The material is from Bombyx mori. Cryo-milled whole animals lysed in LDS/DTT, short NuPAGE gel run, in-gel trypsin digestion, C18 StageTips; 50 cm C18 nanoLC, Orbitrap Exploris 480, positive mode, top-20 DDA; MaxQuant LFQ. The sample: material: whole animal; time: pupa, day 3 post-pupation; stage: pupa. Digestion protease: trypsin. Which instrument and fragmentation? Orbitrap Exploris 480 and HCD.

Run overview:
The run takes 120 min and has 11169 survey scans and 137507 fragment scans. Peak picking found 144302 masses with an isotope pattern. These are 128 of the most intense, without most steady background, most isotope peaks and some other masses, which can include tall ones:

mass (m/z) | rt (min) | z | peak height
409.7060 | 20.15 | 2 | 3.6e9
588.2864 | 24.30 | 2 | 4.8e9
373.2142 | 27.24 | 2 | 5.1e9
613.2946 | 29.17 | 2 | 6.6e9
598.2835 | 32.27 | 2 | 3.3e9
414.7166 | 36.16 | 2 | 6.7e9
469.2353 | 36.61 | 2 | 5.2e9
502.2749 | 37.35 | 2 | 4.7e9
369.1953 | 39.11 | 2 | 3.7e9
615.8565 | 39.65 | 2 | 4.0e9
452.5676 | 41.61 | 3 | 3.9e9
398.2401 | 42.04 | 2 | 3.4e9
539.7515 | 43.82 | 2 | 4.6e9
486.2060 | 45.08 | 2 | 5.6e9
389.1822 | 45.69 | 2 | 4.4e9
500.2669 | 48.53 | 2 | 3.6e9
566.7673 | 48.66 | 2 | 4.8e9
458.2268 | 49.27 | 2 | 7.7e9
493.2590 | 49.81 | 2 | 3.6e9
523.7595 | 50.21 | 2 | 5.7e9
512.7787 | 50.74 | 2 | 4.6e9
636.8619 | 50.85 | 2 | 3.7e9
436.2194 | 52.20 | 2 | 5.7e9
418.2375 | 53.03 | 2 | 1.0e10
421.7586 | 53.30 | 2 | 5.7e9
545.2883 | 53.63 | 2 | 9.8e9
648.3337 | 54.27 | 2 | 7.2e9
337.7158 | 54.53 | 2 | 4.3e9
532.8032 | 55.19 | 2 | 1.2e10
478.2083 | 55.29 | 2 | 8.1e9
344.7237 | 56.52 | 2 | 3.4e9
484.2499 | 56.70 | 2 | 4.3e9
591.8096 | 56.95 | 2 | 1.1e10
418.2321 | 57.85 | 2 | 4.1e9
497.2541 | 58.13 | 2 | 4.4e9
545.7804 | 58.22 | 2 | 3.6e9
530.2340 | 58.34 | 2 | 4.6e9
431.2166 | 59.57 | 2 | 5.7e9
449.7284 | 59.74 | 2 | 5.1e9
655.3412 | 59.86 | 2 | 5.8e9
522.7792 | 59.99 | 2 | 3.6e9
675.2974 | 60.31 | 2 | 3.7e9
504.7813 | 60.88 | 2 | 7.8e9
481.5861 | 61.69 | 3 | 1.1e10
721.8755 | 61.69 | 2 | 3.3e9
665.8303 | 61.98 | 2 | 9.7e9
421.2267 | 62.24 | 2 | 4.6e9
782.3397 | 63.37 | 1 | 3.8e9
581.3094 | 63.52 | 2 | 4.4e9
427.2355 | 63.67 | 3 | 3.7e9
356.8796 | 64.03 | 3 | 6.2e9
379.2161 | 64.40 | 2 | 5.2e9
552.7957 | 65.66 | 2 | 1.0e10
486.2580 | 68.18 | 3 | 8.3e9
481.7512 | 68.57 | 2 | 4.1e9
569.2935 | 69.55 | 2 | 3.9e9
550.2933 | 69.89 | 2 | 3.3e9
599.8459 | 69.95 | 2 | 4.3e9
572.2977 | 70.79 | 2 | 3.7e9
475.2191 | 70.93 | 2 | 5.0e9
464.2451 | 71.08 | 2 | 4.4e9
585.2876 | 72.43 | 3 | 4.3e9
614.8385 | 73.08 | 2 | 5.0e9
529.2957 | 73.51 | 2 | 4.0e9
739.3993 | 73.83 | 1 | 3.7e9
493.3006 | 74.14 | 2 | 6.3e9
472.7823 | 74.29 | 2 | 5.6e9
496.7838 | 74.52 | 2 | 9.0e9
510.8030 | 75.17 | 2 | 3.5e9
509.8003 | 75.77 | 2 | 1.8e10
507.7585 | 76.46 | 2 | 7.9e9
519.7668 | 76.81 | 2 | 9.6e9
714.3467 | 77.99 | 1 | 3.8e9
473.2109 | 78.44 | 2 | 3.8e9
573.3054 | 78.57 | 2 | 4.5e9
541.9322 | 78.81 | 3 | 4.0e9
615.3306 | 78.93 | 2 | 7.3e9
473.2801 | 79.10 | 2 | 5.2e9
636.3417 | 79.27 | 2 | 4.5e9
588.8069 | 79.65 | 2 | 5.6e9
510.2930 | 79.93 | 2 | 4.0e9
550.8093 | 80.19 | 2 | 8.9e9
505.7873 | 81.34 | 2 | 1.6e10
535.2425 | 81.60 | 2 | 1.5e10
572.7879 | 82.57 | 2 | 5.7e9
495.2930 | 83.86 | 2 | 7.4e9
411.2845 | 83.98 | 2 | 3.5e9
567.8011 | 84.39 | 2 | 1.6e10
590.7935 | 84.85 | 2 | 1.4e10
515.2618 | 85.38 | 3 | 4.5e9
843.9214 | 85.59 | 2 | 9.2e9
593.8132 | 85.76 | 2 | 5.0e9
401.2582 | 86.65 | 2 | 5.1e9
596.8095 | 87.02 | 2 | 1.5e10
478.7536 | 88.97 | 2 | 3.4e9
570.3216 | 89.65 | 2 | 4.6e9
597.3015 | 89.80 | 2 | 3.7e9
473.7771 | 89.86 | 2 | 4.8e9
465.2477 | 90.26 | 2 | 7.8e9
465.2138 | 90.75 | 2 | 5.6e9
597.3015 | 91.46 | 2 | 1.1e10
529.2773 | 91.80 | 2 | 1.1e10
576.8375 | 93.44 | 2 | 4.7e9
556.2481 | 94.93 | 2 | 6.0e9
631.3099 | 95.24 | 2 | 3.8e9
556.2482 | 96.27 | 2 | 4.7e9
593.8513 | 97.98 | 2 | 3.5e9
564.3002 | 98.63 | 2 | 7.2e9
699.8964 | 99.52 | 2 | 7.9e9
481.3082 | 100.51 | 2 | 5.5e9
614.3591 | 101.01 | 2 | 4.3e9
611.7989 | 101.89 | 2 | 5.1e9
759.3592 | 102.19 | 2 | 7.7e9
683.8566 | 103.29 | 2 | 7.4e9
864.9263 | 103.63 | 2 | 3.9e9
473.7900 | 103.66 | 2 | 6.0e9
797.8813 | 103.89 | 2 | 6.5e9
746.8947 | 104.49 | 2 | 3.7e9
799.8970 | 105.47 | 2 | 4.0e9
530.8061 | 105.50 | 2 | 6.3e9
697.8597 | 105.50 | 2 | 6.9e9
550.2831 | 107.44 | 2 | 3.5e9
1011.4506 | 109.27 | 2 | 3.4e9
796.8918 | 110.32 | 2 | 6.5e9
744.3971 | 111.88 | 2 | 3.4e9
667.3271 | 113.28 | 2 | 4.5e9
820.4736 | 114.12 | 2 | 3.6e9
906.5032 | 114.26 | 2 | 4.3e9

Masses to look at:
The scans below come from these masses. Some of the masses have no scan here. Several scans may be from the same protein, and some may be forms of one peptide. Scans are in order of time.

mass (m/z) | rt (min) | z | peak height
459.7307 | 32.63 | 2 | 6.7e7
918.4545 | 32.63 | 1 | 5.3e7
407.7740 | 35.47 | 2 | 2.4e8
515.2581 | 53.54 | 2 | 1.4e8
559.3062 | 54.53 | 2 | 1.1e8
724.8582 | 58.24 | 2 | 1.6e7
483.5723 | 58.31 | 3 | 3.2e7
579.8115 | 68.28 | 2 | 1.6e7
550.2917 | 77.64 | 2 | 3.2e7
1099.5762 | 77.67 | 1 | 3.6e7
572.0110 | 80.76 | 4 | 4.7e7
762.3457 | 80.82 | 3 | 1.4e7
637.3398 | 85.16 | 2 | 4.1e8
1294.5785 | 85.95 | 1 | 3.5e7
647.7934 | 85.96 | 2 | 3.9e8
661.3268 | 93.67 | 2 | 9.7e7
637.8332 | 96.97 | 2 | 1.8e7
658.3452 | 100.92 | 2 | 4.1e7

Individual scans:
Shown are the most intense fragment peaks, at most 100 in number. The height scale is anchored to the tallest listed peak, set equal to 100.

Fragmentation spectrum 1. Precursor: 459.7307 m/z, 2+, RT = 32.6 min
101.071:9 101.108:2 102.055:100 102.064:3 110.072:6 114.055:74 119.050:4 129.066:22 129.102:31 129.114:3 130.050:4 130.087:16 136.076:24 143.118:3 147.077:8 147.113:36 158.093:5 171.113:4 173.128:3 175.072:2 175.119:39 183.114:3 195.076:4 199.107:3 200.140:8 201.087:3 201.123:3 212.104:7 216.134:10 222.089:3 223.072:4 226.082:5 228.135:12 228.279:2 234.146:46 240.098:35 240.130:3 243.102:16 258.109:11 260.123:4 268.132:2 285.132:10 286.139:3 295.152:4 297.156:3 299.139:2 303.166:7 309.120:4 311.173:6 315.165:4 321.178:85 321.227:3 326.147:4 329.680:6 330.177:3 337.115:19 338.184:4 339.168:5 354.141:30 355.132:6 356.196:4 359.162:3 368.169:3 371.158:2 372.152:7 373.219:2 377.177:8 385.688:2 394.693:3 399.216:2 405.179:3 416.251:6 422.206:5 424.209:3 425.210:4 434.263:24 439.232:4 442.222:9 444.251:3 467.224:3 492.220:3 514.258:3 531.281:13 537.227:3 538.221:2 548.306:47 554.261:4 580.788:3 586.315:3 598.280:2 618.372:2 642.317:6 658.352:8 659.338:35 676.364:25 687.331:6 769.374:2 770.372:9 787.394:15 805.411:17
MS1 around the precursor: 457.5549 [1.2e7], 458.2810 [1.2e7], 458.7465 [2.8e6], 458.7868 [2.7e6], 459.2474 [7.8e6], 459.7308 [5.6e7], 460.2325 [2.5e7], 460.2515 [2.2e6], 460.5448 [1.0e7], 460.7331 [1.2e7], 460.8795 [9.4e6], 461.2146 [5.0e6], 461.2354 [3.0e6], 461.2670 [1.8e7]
Sequences that fit: {"[Acetyl]-AEQNLSSK": "99%"}
From: Ornithine aminotransferase (101738901, A0A8R2ASW3)
Assigned peaks: immonium Q 101.07; immonium K 101.11; immonium E 102.06; b1 114.06; y1-H2O 129.10; y1-NH3 130.09; int. SS-CO 147.08; y1 147.11; int. LS-CO 173.13; int. SS 175.07; int. LS-H2O 183.11; int. NL-CO 200.14; int. LS 201.12; y2-H2O 216.13; int. NL 228.14; y2 234.15; int. EQ-H2O 240.10; int. EQ 258.11; int. NLS-H2O 297.16; y3-H2O 303.17; int. NLS 315.17; y3 321.18; y6-H2O 2+ 329.68; int. EQN-H2O 354.14; int. QNL 356.20; b3 371.16; int. EQN 372.15; y7-NH3 2+ 394.69; y4-H2O 416.25; y4 434.26; y5-NH3 531.28; y5 548.31; b5 598.28; y6-H2O 658.35; y6-NH3 659.34; y6 676.36; y7-H2O 787.39; y7 805.41

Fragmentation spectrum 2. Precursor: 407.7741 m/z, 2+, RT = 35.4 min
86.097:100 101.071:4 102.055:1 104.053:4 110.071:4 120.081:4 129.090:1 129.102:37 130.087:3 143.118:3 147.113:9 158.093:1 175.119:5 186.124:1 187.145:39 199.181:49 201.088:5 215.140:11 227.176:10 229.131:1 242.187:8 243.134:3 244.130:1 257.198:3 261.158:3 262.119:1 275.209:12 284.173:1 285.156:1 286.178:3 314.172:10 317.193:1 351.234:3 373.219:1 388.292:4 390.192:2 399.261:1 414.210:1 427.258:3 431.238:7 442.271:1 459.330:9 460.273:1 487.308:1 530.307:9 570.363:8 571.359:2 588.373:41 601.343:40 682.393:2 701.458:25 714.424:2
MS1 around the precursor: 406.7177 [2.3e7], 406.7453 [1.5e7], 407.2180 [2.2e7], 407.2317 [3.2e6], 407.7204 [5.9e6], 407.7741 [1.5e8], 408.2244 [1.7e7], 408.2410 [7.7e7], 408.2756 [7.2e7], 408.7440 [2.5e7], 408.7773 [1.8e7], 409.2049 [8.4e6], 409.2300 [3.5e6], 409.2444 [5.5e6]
Sequences that fit: {"IIEALKK": "95%"}
From: Ornithine aminotransferase (101738901, A0A8R2ASW3)
Assigned peaks: immonium L/I 86.10; immonium E 102.06; y1-H2O 129.10; y1-NH3 130.09; y1 147.11; a2 199.18; int. EA 201.09; b2 227.18; int. LK 242.19; int. IE 243.13; y2-H2O 257.20; y2 275.21; y5-NH3 2+ 286.18; int. IEA 314.17; y6 2+ 351.23; y3 388.29; precursor-NH3 2+ 399.26; b4 427.26; int. EALK 442.27; y4 459.33; y5-H2O 570.36; y5 588.37; y6 701.46
Another precursor seems to contribute: TLAVNAAR (2+, m/z 408.24): y1 175.12; b2 215.14; y3 317.19; y4 431.24; y5 530.31; y6 601.34; y7 714.42

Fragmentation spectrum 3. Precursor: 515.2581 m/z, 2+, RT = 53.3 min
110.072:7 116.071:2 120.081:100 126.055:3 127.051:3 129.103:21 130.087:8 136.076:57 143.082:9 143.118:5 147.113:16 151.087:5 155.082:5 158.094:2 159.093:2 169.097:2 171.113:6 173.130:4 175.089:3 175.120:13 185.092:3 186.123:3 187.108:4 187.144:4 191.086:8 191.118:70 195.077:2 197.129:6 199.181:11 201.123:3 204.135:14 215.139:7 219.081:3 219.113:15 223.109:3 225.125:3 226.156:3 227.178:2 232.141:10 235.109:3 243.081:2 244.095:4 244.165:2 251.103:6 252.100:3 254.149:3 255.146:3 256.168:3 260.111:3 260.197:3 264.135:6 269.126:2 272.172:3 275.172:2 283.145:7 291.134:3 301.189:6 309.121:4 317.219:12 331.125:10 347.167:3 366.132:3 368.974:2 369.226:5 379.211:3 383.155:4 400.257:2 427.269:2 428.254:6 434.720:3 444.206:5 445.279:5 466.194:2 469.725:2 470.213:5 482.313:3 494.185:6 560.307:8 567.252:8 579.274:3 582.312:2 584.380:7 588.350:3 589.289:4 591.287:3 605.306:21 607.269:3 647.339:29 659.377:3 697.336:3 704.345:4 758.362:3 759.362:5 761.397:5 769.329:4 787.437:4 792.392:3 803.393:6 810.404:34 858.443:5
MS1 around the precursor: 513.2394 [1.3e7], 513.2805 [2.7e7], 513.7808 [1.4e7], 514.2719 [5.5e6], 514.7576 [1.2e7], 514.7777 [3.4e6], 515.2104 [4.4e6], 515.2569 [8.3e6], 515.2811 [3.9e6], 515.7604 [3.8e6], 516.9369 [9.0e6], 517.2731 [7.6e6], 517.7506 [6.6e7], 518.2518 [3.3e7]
Sequences that fit: {"AFYSDQLGK picked at isotope +1": "99%"}
From: Ornithine aminotransferase (101738901, A0A8R2ASW3)
Assigned peaks: immonium F 120.08; y1-H2O 129.10; y1-NH3 130.09; immonium Y 136.08; int. LG-CO 143.12; y1 147.11; int. LG 171.11; y2-H2O 186.12; y2-NH3 187.11; a2 191.12; y2 204.14; b2 219.11; int. YS-CO 223.11; int. DQ 244.10; int. YS 251.10; y3 317.22; int. SDQ 331.13; int. YSD 366.13; y4-H2O 427.27; y4-NH3 428.25; y4 445.28; y5 560.31; y6 647.34; y7-H2O 792.39; y7 810.40

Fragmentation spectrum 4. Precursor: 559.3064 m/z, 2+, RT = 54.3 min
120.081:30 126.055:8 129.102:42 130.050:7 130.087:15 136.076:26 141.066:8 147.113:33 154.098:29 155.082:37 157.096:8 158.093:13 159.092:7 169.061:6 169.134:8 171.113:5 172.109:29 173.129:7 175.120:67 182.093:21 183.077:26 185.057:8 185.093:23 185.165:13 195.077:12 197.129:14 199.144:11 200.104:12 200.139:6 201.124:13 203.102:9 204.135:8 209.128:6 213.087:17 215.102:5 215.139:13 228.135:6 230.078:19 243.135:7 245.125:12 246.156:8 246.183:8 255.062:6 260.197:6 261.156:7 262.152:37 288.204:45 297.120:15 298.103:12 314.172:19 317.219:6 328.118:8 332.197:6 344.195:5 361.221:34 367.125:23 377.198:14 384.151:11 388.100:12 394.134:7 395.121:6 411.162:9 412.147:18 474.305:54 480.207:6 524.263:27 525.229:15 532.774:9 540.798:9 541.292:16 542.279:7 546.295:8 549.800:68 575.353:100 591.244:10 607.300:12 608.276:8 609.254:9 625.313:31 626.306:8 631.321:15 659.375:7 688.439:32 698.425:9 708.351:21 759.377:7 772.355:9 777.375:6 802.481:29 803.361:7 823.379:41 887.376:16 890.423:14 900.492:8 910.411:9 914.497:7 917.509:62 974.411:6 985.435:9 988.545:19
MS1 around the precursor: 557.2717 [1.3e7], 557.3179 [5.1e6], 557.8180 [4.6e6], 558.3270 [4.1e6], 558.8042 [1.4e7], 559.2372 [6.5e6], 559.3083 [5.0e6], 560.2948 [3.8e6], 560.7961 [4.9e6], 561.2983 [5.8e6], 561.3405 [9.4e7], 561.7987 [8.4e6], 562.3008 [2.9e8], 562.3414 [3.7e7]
Sequences that fit: {"QADNLTLVSR picked at isotope +1": "99%"}
From: Ornithine aminotransferase (101738901, A0A8R2ASW3)
Assigned peaks: y1-NH3 158.09; a2 172.11; y1 175.12; b2-H2O 182.09; b2-NH3 183.08; int. LT-H2O 197.13; b2 200.10; int. NL-CO 200.14; int. LT 215.14; int. NL 228.14; int. DN 230.08; y2-NH3 245.13; y2 262.15; b3-H2O 297.12; b3-NH3 298.10; y3-NH3 344.20; y3 361.22; b4-H2O 411.16; b4-NH3 412.15; y4 474.31; b5-NH3 525.23; precursor-H2O 2+ 549.80; y5 575.35; y6 688.44; y7 802.48; y8 917.51; y9 988.55

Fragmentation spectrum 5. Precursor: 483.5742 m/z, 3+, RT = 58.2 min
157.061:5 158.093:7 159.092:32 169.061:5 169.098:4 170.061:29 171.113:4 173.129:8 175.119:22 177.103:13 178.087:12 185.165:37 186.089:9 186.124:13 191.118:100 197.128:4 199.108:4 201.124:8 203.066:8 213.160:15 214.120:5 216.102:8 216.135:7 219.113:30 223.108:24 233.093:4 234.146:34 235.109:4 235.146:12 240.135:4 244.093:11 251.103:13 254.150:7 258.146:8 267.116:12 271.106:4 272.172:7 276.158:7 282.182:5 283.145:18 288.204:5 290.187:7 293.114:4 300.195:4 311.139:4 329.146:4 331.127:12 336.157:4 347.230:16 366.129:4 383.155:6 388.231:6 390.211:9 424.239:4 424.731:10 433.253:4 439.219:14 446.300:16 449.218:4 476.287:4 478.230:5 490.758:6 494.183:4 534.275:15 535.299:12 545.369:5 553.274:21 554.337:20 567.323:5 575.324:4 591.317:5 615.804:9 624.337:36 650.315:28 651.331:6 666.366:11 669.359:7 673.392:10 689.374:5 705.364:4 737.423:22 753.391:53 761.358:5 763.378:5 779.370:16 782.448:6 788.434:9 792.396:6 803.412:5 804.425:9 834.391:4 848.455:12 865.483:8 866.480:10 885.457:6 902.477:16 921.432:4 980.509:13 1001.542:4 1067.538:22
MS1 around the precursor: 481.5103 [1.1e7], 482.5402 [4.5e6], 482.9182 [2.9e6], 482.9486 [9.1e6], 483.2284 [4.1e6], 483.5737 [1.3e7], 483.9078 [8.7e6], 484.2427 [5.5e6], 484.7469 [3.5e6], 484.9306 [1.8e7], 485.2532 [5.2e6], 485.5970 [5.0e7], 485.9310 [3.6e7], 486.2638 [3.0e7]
Sequences that fit: {"AFYSDQLGKYEK": "99%"}
From: Ornithine aminotransferase (101738901, A0A8R2ASW3)
Assigned peaks: a2 191.12; b2 219.11; y2-H2O 258.15; y2 276.16; int. SDQ 331.13; int. YSD 366.13; y7-H2O 2+ 424.24; y7-NH3 2+ 424.73; y3 439.22; int. GKYE 478.23; y8 2+ 490.76; y9 2+ 534.28; y4 567.32; y10 2+ 615.80; y5 624.34; y6 737.42; y7-NH3 848.46; y7 865.48; y8 980.51; y9 1067.54

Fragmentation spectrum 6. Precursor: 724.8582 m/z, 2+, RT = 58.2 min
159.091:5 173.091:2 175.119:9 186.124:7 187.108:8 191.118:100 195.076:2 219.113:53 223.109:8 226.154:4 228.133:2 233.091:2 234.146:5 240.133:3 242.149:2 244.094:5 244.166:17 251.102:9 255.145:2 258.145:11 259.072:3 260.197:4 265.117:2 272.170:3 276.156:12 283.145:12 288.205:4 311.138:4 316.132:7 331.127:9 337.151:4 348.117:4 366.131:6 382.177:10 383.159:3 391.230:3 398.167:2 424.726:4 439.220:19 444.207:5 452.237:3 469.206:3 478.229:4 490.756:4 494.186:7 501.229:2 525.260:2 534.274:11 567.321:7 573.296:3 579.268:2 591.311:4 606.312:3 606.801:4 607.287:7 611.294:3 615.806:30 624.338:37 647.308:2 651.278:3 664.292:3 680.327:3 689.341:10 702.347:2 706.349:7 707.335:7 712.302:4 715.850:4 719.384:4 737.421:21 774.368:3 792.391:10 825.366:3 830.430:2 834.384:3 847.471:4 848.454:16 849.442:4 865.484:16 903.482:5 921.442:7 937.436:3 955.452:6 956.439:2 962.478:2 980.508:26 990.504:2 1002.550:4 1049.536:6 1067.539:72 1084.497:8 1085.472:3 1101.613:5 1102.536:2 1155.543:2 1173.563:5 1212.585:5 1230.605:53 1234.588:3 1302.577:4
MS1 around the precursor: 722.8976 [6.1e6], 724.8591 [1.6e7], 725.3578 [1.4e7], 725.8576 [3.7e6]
The same neutral mass as scan 5, in a different charge state and at about the same time. The peaks in common include that scan's y5, y6, y7, y8, y8 2+, y9, y9 2+ and y10 2+.
Sequences that fit: {"AFYSDQLGKYEK": "99%"}
From: Ornithine aminotransferase (101738901, A0A8R2ASW3)
Assigned peaks: int. GK 186.12; a2 191.12; b2 219.11; int. YS-CO 223.11; int. YS-H2O 233.09; int. QL 242.15; int. DQ 244.09; int. YS 251.10; y2-H2O 258.15; y2 276.16; int. FY-CO 283.15; int. FY 311.14; int. SDQ 331.13; int. YSD-H2O 348.12; int. YSD 366.13; b3 382.18; y7-NH3 2+ 424.73; y3 439.22; int. SDQL 444.21; b4 469.21; int. GKYE 478.23; y8 2+ 490.76; int. YSDQ 494.19; y9 2+ 534.27; y4 567.32; y10-H2O 2+ 606.80; y10-NH3 2+ 607.29; y10 2+ 615.81; y5 624.34; y11 2+ 689.34; b6 712.30; precursor-H2O 2+ 715.85; y6 737.42; y7-H2O 847.47; y7-NH3 848.45; y7 865.48; y8 980.51; y9-H2O 1049.54; y9 1067.54; b10-H2O 1155.54; b10 1173.56; y10-H2O 1212.59; y10 1230.61

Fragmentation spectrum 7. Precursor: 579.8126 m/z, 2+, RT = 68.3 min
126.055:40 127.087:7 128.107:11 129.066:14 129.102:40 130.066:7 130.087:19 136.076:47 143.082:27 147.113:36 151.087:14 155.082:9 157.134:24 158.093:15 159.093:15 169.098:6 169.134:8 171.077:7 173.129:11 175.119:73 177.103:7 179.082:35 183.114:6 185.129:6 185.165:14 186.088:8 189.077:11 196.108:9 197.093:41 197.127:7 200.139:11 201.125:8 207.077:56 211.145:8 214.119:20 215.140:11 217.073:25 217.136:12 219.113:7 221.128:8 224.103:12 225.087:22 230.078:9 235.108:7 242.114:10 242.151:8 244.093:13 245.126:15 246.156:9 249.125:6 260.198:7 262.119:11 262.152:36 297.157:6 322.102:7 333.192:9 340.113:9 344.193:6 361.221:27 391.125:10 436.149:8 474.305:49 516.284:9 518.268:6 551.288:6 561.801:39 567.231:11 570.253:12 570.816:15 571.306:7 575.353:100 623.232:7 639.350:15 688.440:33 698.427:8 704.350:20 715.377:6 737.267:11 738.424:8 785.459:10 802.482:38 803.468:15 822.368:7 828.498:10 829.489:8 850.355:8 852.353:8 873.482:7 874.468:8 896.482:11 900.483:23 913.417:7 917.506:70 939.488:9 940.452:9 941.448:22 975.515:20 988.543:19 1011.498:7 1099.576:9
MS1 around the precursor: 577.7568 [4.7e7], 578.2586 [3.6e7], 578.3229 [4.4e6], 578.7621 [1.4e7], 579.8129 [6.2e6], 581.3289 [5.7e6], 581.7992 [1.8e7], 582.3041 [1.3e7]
Sequences that fit: {"[Acetyl]-QADNLTLVSR": "85%"}
From: Ornithine aminotransferase (101738901, A0A8R2ASW3)
Assigned peaks: a1 143.08; y1-NH3 158.09; b1 171.08; y1 175.12; a2 214.12; b2-H2O 224.10; b2-NH3 225.09; b2 242.11; y2-NH3 245.13; y2 262.15; b3-NH3 340.11; y3-NH3 344.19; y3 361.22; y4 474.31; y5 575.35; y6 688.44; y7-NH3 785.46; y7 802.48; y8-NH3 900.48; y8 917.51; y9 988.54

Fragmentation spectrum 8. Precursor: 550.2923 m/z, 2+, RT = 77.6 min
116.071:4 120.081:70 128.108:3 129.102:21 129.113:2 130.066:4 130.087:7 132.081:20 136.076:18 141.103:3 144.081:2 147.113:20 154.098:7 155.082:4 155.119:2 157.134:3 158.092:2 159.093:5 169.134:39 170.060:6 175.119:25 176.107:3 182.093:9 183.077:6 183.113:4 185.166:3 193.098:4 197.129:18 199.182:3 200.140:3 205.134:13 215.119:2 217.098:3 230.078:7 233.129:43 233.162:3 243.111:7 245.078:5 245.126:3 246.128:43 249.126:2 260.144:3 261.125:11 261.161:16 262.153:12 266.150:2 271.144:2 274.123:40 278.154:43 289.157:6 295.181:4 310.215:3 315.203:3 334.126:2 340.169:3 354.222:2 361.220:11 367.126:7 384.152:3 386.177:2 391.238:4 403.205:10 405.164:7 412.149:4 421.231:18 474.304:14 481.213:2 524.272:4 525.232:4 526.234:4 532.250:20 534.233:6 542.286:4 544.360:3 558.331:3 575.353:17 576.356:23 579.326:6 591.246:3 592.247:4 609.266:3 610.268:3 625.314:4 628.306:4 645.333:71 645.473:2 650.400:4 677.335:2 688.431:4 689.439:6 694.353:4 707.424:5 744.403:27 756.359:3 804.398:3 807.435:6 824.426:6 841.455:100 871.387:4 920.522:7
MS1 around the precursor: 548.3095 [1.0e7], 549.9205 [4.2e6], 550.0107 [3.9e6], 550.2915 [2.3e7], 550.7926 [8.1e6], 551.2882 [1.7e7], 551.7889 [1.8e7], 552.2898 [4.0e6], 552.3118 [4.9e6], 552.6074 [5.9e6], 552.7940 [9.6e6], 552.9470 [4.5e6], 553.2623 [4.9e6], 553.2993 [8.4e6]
Relative to scan 7, the neutral mass is about 59.04 Da lighter. Shared peaks include scan 7's y1, y2, y3, y4, y5 and y6. Shifted by that mass: that scan's b2 to 183.08.
Sequences that fit: {"[Gln->pyro-Glu]-QADNLTLVSR": "90%"}
From: Ornithine aminotransferase (101738901, A0A8R2ASW3)
Assigned peaks: immonium R 129.11; a2 155.08; y1-NH3 158.09; y1 175.12; b2 183.08; y2-NH3 245.13; y2 262.15; y3 361.22; a4 384.15; b4 412.15; y4 474.30; b5 525.23; y5-NH3 558.33; y5 575.35; y6 688.43

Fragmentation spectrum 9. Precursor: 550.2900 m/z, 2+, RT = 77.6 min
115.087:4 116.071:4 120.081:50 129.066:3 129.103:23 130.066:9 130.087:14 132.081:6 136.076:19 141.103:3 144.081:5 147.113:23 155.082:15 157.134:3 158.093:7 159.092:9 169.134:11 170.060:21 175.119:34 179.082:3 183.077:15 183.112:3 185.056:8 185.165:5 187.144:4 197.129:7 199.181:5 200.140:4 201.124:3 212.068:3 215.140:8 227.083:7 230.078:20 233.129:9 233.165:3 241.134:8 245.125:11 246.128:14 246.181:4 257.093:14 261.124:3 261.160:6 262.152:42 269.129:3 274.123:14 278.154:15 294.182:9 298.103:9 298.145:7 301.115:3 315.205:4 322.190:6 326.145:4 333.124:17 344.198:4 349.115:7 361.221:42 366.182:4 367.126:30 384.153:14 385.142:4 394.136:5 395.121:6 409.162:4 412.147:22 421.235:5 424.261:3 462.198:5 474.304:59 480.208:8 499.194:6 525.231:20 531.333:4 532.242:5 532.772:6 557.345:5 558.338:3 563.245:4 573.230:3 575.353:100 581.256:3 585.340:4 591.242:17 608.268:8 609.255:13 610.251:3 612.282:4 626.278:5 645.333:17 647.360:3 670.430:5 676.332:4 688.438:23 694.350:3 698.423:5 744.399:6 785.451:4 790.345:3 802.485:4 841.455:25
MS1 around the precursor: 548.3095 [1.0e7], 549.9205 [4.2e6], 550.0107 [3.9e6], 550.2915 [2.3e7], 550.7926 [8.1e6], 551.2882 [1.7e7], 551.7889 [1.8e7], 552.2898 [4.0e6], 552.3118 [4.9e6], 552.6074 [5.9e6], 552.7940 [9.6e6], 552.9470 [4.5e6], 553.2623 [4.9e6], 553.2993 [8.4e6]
The same precursor as scan 8 and at about the same time. Shared peaks include scan 8's b4, b5, y1, y2, y3, y4, y5 and y6.
Sequences that fit: {"[Gln->pyro-Glu]-QADNLTLVSR": "99%"}
From: Ornithine aminotransferase (101738901, A0A8R2ASW3)
Assigned peaks: a2 155.08; y1-NH3 158.09; y1 175.12; b2 183.08; int. LT-CO 187.14; int. LT-H2O 197.13; int. LT 215.14; int. DN 230.08; y2-NH3 245.13; y2 262.15; b3 298.10; int. ADN 301.12; y3-NH3 344.20; y3 361.22; a4 384.15; b4-H2O 394.14; b4-NH3 395.12; b4 412.15; y4 474.30; b5 525.23; y5-H2O 557.35; y5 575.35; b6-H2O 608.27; b6-NH3 609.26; b6 626.28; y6-H2O 670.43; y6 688.44; y7-NH3 785.45; y7 802.49

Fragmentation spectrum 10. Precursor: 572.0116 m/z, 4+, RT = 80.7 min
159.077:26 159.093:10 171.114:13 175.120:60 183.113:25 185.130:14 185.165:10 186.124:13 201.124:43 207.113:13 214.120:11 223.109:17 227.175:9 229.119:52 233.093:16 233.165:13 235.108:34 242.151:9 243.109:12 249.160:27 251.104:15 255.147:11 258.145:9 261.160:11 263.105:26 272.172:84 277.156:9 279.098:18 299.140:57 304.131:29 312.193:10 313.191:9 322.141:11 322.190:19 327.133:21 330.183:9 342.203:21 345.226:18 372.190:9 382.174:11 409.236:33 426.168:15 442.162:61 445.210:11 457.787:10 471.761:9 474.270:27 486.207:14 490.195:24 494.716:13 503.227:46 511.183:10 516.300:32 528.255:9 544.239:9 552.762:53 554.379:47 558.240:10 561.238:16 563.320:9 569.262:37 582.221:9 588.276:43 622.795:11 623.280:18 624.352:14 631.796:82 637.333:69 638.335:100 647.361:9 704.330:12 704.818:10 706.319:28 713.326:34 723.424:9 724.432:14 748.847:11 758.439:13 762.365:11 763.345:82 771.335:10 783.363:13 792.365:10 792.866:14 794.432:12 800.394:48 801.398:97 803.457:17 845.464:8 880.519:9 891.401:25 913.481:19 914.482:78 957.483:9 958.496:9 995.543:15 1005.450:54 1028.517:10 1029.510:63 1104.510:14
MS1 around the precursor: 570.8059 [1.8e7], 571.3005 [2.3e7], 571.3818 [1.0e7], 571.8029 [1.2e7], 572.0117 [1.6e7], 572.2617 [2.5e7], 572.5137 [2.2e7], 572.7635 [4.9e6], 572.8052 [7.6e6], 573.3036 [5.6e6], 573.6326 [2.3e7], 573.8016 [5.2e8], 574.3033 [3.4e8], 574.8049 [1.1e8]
Sequences that fit: {"YYDFLSAYSAVNQGHC[Carbamidomethyl]HPR": "99%"}
From: Ornithine aminotransferase (101738901, A0A8R2ASW3)
Assigned peaks: y1 175.12; y2-NH3 255.15; int. SAV 258.15; y2 272.17; a2 299.14; int. SAY-H2O 304.13; int. SAY 322.14; b2 327.13; int. SAVN 372.19; y6 2+ 382.17; y3 409.24; int. YDF 426.17; b3 442.16; y8-NH3 2+ 494.72; y8 2+ 503.23; y9 2+ 552.76; y4 569.26; y10 2+ 588.28; y11-H2O 2+ 622.80; y11-NH3 2+ 623.28; y11 2+ 631.80; y12-H2O 2+ 704.33; y12-NH3 2+ 704.82; y5 706.32; y12 2+ 713.33; y13 2+ 748.85; y6 763.35; b6-H2O 771.34; y14-H2O 2+ 783.36; y14 2+ 792.37; y14 2+ isotope 792.87; y7 891.40; y8 1005.45; y9 1104.51

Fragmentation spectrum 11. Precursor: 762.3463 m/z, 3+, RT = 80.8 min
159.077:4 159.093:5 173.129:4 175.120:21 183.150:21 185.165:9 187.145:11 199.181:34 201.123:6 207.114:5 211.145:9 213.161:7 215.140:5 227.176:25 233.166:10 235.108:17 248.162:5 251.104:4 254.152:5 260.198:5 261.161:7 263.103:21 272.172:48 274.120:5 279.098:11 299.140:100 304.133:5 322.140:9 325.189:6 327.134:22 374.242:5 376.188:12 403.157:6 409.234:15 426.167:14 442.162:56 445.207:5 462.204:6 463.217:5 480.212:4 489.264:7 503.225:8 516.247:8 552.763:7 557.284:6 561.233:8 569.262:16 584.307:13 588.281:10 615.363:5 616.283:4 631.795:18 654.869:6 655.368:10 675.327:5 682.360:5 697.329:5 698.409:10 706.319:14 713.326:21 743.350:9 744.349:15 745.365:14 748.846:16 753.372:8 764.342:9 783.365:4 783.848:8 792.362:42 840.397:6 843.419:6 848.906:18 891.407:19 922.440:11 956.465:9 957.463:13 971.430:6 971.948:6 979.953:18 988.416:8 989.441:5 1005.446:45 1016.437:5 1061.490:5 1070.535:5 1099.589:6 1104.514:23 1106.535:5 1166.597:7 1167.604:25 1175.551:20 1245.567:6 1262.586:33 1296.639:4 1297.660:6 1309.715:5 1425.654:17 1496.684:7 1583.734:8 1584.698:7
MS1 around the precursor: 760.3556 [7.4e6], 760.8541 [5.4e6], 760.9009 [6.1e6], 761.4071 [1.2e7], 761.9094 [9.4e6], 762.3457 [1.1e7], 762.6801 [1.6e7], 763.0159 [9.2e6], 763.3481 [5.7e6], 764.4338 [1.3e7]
Same neutral mass as scan 10, in a different charge state and at about the same time. The peaks in common include scan 10's y8 2+, y9, y9 2+, y10 2+, y11 2+, y12 2+, y13 2+ and y14 2+.
Sequences that fit: {"YYDFLSAYSAVNQGHC[Carbamidomethyl]HPR": "99%"}
From: Ornithine aminotransferase (101738901, A0A8R2ASW3)
Assigned peaks: int. SA 159.08; int. LS-CO 173.13; y1 175.12; int. LS 201.12; int. AY-CO 207.11; int. FL-CO 233.17; int. AY 235.11; int. YS 251.10; int. FL 261.16; int. DF 263.10; y2 272.17; int. YD 279.10; a2 299.14; int. SAY-H2O 304.13; int. SAY 322.14; b2 327.13; int. DFL 376.19; y3 409.23; int. YDF 426.17; b3 442.16; int. DFLS 463.22; y8 2+ 503.23; y9 2+ 552.76; y4 569.26; y10 2+ 588.28; y11 2+ 631.80; y5 706.32; y12 2+ 713.33; y13 2+ 748.85; y14-H2O 2+ 783.37; y14-NH3 2+ 783.85; y14 2+ 792.36; y15-NH3 2+ 840.40; y15 2+ 848.91; y7 891.41; y16 2+ 922.44; y17-NH3 2+ 971.43; y17 2+ 979.95; y8-NH3 988.42; y8 1005.45; y18 2+ 1061.49; y9 1104.51; y10 1175.55; y11-NH3 1245.57; y11 1262.59; y12 1425.65; y13 1496.68
Another precursor seems to contribute: LLEPINVADSHWK (2+, m/z 761.41): b2 227.18; y4 557.28; y6 743.35; y8 956.47; y10 1166.60

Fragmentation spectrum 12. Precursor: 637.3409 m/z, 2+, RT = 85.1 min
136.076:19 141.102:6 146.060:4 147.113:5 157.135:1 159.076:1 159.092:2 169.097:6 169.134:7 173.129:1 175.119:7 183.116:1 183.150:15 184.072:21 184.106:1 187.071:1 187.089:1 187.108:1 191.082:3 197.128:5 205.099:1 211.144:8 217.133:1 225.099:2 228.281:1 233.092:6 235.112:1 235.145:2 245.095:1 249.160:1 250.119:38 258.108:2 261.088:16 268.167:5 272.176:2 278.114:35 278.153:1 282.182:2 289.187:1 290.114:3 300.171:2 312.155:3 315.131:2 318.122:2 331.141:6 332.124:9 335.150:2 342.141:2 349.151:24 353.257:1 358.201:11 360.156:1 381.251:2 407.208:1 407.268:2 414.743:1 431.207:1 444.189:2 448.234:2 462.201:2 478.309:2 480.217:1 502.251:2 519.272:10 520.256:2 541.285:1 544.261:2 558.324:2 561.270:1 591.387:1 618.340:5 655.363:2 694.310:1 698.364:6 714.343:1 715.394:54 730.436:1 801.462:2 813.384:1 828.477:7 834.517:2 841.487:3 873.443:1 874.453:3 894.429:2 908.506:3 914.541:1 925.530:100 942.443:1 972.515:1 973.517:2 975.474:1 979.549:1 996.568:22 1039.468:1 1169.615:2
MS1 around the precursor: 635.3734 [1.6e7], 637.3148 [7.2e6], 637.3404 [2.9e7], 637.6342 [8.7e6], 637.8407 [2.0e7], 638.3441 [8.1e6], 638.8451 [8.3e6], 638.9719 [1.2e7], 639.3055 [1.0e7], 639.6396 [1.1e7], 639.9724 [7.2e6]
Sequences that fit: {"NYAPLPVALC[Carbamidomethyl]R": "99%"}
From: Ornithine aminotransferase (101738901, A0A8R2ASW3)
Assigned peaks: immonium Y 136.08; int. AP-CO 141.10; int. AP 169.10; int. PV-CO 169.13; y1 175.12; int. PL-CO 183.15; int. PV 197.13; int. PL 211.14; a2 250.12; b2-NH3 261.09; int. PVA 268.17; b2 278.11; int. APL 282.18; y2-NH3 318.12; b3-H2O 331.14; b3-NH3 332.12; y2 335.15; b3 349.15; y6 2+ 358.20; int. LPVA 381.25; int. PLPV 407.27; y7 2+ 414.74; y3-NH3 431.21; y3 448.23; y4-NH3 502.25; y4 519.27; int. PVALC[Carbamidomethyl] 541.29; int. PLPVAL 591.39; y5 618.34; y6-NH3 698.36; y6 715.39; y7 828.48; y8-NH3 908.51; y8 925.53; y9-NH3 979.55; y9 996.57

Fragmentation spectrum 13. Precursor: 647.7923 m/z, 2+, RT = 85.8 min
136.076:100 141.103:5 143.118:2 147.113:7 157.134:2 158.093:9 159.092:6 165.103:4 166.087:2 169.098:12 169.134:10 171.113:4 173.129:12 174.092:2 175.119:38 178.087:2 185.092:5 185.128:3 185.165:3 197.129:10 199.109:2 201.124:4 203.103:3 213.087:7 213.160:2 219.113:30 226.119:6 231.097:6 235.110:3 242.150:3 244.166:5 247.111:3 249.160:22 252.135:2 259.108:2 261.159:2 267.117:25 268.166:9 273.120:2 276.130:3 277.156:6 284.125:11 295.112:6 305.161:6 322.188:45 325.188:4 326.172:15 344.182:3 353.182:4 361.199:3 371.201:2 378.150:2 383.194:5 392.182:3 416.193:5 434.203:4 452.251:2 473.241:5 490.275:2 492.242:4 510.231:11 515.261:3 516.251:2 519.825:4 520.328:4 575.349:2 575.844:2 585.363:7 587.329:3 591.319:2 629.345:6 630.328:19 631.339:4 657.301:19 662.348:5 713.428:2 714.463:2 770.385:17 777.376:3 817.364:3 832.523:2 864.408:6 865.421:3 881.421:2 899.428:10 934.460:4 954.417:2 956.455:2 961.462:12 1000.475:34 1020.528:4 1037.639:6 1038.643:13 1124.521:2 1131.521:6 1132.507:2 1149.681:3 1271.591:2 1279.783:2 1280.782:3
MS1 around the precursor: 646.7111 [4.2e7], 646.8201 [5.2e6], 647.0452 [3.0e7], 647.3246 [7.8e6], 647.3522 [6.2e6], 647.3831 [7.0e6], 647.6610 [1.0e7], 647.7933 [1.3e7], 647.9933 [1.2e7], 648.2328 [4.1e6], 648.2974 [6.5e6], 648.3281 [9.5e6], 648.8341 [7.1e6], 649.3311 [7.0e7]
Sequences that fit: {"YMTELFGYDR": "99%"}
From: Ornithine aminotransferase (101738901, A0A8R2ASW3)
Assigned peaks: immonium Y 136.08; y1-NH3 158.09; y1 175.12; a2 267.12; y2-NH3 273.12; b2 295.11; int. TEL-H2O 326.17; int. TEL 344.18; b3-H2O 378.15; y4 510.23; y5 657.30; y6 770.39; y7-H2O 881.42; y7 899.43; y8 1000.48; y9 1131.52
Another precursor seems to contribute: TVPTATVFYPSDAVSTER (3+, m/z 647.66): b2 201.12; y4 492.24; y6 662.35; y7 777.38; y8 864.41; y9 961.46; y10 1124.52; y11 1271.59

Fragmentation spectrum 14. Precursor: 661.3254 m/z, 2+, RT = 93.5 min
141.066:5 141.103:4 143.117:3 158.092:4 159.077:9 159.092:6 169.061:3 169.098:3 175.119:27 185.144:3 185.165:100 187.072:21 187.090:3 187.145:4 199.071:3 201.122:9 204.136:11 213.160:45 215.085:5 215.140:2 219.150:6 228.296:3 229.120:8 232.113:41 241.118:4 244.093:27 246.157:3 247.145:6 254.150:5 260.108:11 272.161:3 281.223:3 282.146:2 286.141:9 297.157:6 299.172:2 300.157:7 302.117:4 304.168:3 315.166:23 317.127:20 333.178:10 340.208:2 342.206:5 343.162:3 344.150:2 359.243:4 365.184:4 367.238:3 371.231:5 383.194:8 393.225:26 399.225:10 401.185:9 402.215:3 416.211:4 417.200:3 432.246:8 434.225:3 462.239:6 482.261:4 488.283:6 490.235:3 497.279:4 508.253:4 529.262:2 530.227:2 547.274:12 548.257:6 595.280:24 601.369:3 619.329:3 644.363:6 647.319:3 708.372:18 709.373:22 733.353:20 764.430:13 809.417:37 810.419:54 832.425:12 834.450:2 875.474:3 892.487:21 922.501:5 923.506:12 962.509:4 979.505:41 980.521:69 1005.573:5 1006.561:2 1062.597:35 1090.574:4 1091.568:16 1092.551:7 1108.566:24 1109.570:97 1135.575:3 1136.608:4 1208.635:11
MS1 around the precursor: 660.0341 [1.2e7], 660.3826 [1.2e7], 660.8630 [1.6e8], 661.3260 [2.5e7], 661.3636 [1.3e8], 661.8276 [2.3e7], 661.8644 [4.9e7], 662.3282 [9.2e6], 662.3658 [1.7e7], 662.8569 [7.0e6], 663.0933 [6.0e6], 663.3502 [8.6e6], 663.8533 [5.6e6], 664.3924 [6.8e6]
Sequences that fit: {"GEGVFVWDVEGK": "99%"}
From: Ornithine aminotransferase (101738901, A0A8R2ASW3)
Assigned peaks: a2 159.08; immonium W 159.09; b2-H2O 169.06; b2 187.07; y2 204.14; b3 244.09; y3-H2O 315.17; y3 333.18; b4 343.16; y4 432.25; a5 462.24; b5 490.24; y5-H2O 529.26; y5 547.27; y6 733.35; y7 832.43; y10 1135.58

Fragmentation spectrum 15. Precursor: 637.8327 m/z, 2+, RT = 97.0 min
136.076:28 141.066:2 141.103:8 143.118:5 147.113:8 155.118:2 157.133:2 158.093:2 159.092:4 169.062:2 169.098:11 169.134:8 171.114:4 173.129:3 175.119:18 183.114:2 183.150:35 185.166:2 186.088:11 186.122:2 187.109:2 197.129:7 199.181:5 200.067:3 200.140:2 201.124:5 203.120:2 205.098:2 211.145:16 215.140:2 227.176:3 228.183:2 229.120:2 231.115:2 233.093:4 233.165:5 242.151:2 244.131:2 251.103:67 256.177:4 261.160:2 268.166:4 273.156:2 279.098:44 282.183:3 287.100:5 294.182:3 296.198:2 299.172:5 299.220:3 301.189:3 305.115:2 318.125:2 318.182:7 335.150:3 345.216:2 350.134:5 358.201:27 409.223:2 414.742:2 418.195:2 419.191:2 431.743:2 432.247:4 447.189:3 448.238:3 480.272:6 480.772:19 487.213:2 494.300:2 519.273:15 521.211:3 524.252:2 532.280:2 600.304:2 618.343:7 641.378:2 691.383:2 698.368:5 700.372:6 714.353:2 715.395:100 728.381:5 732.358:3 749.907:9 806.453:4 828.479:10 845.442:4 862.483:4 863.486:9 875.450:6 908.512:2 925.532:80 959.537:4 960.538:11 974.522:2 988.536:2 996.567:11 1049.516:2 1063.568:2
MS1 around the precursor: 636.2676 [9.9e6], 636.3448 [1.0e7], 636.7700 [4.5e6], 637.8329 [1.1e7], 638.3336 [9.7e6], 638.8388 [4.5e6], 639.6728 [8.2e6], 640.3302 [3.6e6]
Against scan 12, this peptide measures about 0.98 Da heavier. Recurring here: that scan's y4, y5, y6, y6 2+, y7, y7 2+, y8 and y9. Moved by the same mass: that scan's b2 to 279.10, b3 to 350.13.
Sequences that fit: {"N[Deamidated]YAPLPVALC[Carbamidomethyl]R": "98%"}
From: Ornithine aminotransferase (101738901, A0A8R2ASW3)
Assigned peaks: immonium Y 136.08; int. AP-CO 141.10; int. VA-CO 143.12; y1-NH3 158.09; int. AP 169.10; int. PV-CO 169.13; int. VA 171.11; y1 175.12; int. PL-CO 183.15; int. PV 197.13; int. PL 211.15; a2 251.10; int. PVA 268.17; b2 279.10; int. APL 282.18; y2-NH3 318.13; y2 335.15; b3 350.13; y6 2+ 358.20; y7 2+ 414.74; a4 419.19; b4 447.19; y3 448.24; y4 519.27; y5 618.34; y6-NH3 698.37; y6 715.40; y7 828.48; y8-NH3 908.51; y8 925.53; y9 996.57

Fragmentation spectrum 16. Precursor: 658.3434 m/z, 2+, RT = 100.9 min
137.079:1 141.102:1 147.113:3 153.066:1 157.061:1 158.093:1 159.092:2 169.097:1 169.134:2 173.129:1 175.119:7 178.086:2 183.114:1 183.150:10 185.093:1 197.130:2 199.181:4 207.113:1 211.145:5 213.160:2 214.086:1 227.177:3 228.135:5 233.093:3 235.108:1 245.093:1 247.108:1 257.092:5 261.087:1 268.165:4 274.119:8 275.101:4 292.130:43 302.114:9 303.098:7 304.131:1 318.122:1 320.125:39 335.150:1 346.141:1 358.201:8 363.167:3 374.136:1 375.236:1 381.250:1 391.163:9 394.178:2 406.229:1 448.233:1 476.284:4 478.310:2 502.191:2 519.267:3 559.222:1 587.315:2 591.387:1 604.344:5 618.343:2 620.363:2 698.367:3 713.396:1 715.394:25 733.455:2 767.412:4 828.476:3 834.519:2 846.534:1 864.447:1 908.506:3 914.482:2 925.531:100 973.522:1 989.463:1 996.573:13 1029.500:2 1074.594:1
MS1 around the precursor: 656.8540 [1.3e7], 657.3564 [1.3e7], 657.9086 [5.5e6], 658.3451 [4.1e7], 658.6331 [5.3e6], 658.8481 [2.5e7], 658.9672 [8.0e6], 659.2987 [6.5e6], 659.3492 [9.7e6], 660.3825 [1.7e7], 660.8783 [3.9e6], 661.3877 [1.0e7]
Relative to scan 12, the neutral mass is about 42.00 Da heavier. Shared peaks include scan 12's y3, y4, y5, y6, y6 2+, y7, y8 and y9. Moved by the same mass: scan 12's b2 to 320.13, b3 to 391.16.
Sequences that fit: {"[Acetyl]-NYAPLPVALC[Carbamidomethyl]R": "80%"}
From: Ornithine aminotransferase (101738901, A0A8R2ASW3), if the peptide is right
Assigned peaks: int. AP-CO 141.10; b1 157.06; y1-NH3 158.09; int. AP 169.10; int. PV-CO 169.13; y1 175.12; int. PL-CO 183.15; int. PV 197.13; int. YA-CO 207.11; int. PL 211.15; int. YA 235.11; int. PVA 268.17; a2 292.13; b2-H2O 302.11; b2-NH3 303.10; y2-NH3 318.12; b2 320.13; y2 335.15; y6 2+ 358.20; a3 363.17; b3-NH3 374.14; int. LPVA 381.25; b3 391.16; y7-NH3 2+ 406.23; y3 448.23; y4 519.27; int. PLPVAL 591.39; y5 618.34; y6-NH3 698.37; y6 715.39; y7 828.48; y8-NH3 908.51; y8 925.53; y9 996.57

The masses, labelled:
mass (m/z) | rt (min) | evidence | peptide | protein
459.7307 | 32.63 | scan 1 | [Acetyl]-AEQNLSSK | Ornithine aminotransferase (A0A8R2ASW3)
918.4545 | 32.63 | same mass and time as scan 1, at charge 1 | [Acetyl]-AEQNLSSK | Ornithine aminotransferase (A0A8R2ASW3)
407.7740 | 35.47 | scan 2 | IIEALKK | Ornithine aminotransferase (A0A8R2ASW3)
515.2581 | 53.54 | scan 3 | AFYSDQLGK picked at isotope +1 | Ornithine aminotransferase (A0A8R2ASW3)
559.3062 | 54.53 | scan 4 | QADNLTLVSR picked at isotope +1 | Ornithine aminotransferase (A0A8R2ASW3)
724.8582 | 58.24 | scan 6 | AFYSDQLGKYEK | Ornithine aminotransferase (A0A8R2ASW3)
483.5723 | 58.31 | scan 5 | AFYSDQLGKYEK | Ornithine aminotransferase (A0A8R2ASW3)
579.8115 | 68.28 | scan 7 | [Acetyl]-QADNLTLVSR | Ornithine aminotransferase (A0A8R2ASW3)
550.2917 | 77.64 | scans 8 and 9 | [Gln->pyro-Glu]-QADNLTLVSR | Ornithine aminotransferase (A0A8R2ASW3)
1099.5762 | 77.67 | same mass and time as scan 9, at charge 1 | [Gln->pyro-Glu]-QADNLTLVSR | Ornithine aminotransferase (A0A8R2ASW3)
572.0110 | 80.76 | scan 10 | YYDFLSAYSAVNQGHC[Carbamidomethyl]HPR | Ornithine aminotransferase (A0A8R2ASW3)
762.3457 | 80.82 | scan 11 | YYDFLSAYSAVNQGHC[Carbamidomethyl]HPR | Ornithine aminotransferase (A0A8R2ASW3)
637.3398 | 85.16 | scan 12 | NYAPLPVALC[Carbamidomethyl]R | Ornithine aminotransferase (A0A8R2ASW3)
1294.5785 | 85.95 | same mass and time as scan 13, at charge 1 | YMTELFGYDR | Ornithine aminotransferase (A0A8R2ASW3)
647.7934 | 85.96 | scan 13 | YMTELFGYDR | Ornithine aminotransferase (A0A8R2ASW3)
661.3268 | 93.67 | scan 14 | GEGVFVWDVEGK | Ornithine aminotransferase (A0A8R2ASW3)
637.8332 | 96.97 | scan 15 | N[Deamidated]YAPLPVALC[Carbamidomethyl]R | Ornithine aminotransferase (A0A8R2ASW3)
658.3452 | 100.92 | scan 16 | [Acetyl]-NYAPLPVALC[Carbamidomethyl]R (uncertain) | Ornithine aminotransferase (A0A8R2ASW3), if the peptide is right

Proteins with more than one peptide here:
- Scans 1, 2, 3, 4, 5, 6, 7, 8, 9, 10, 11, 12, 13, 14 and 15: 9 peptides of Ornithine aminotransferase (101738901, A0A8R2ASW3). These scans cover residues 2-9, 22-44 and 46-103 of its 407 residues. Scan 16 may belong here too.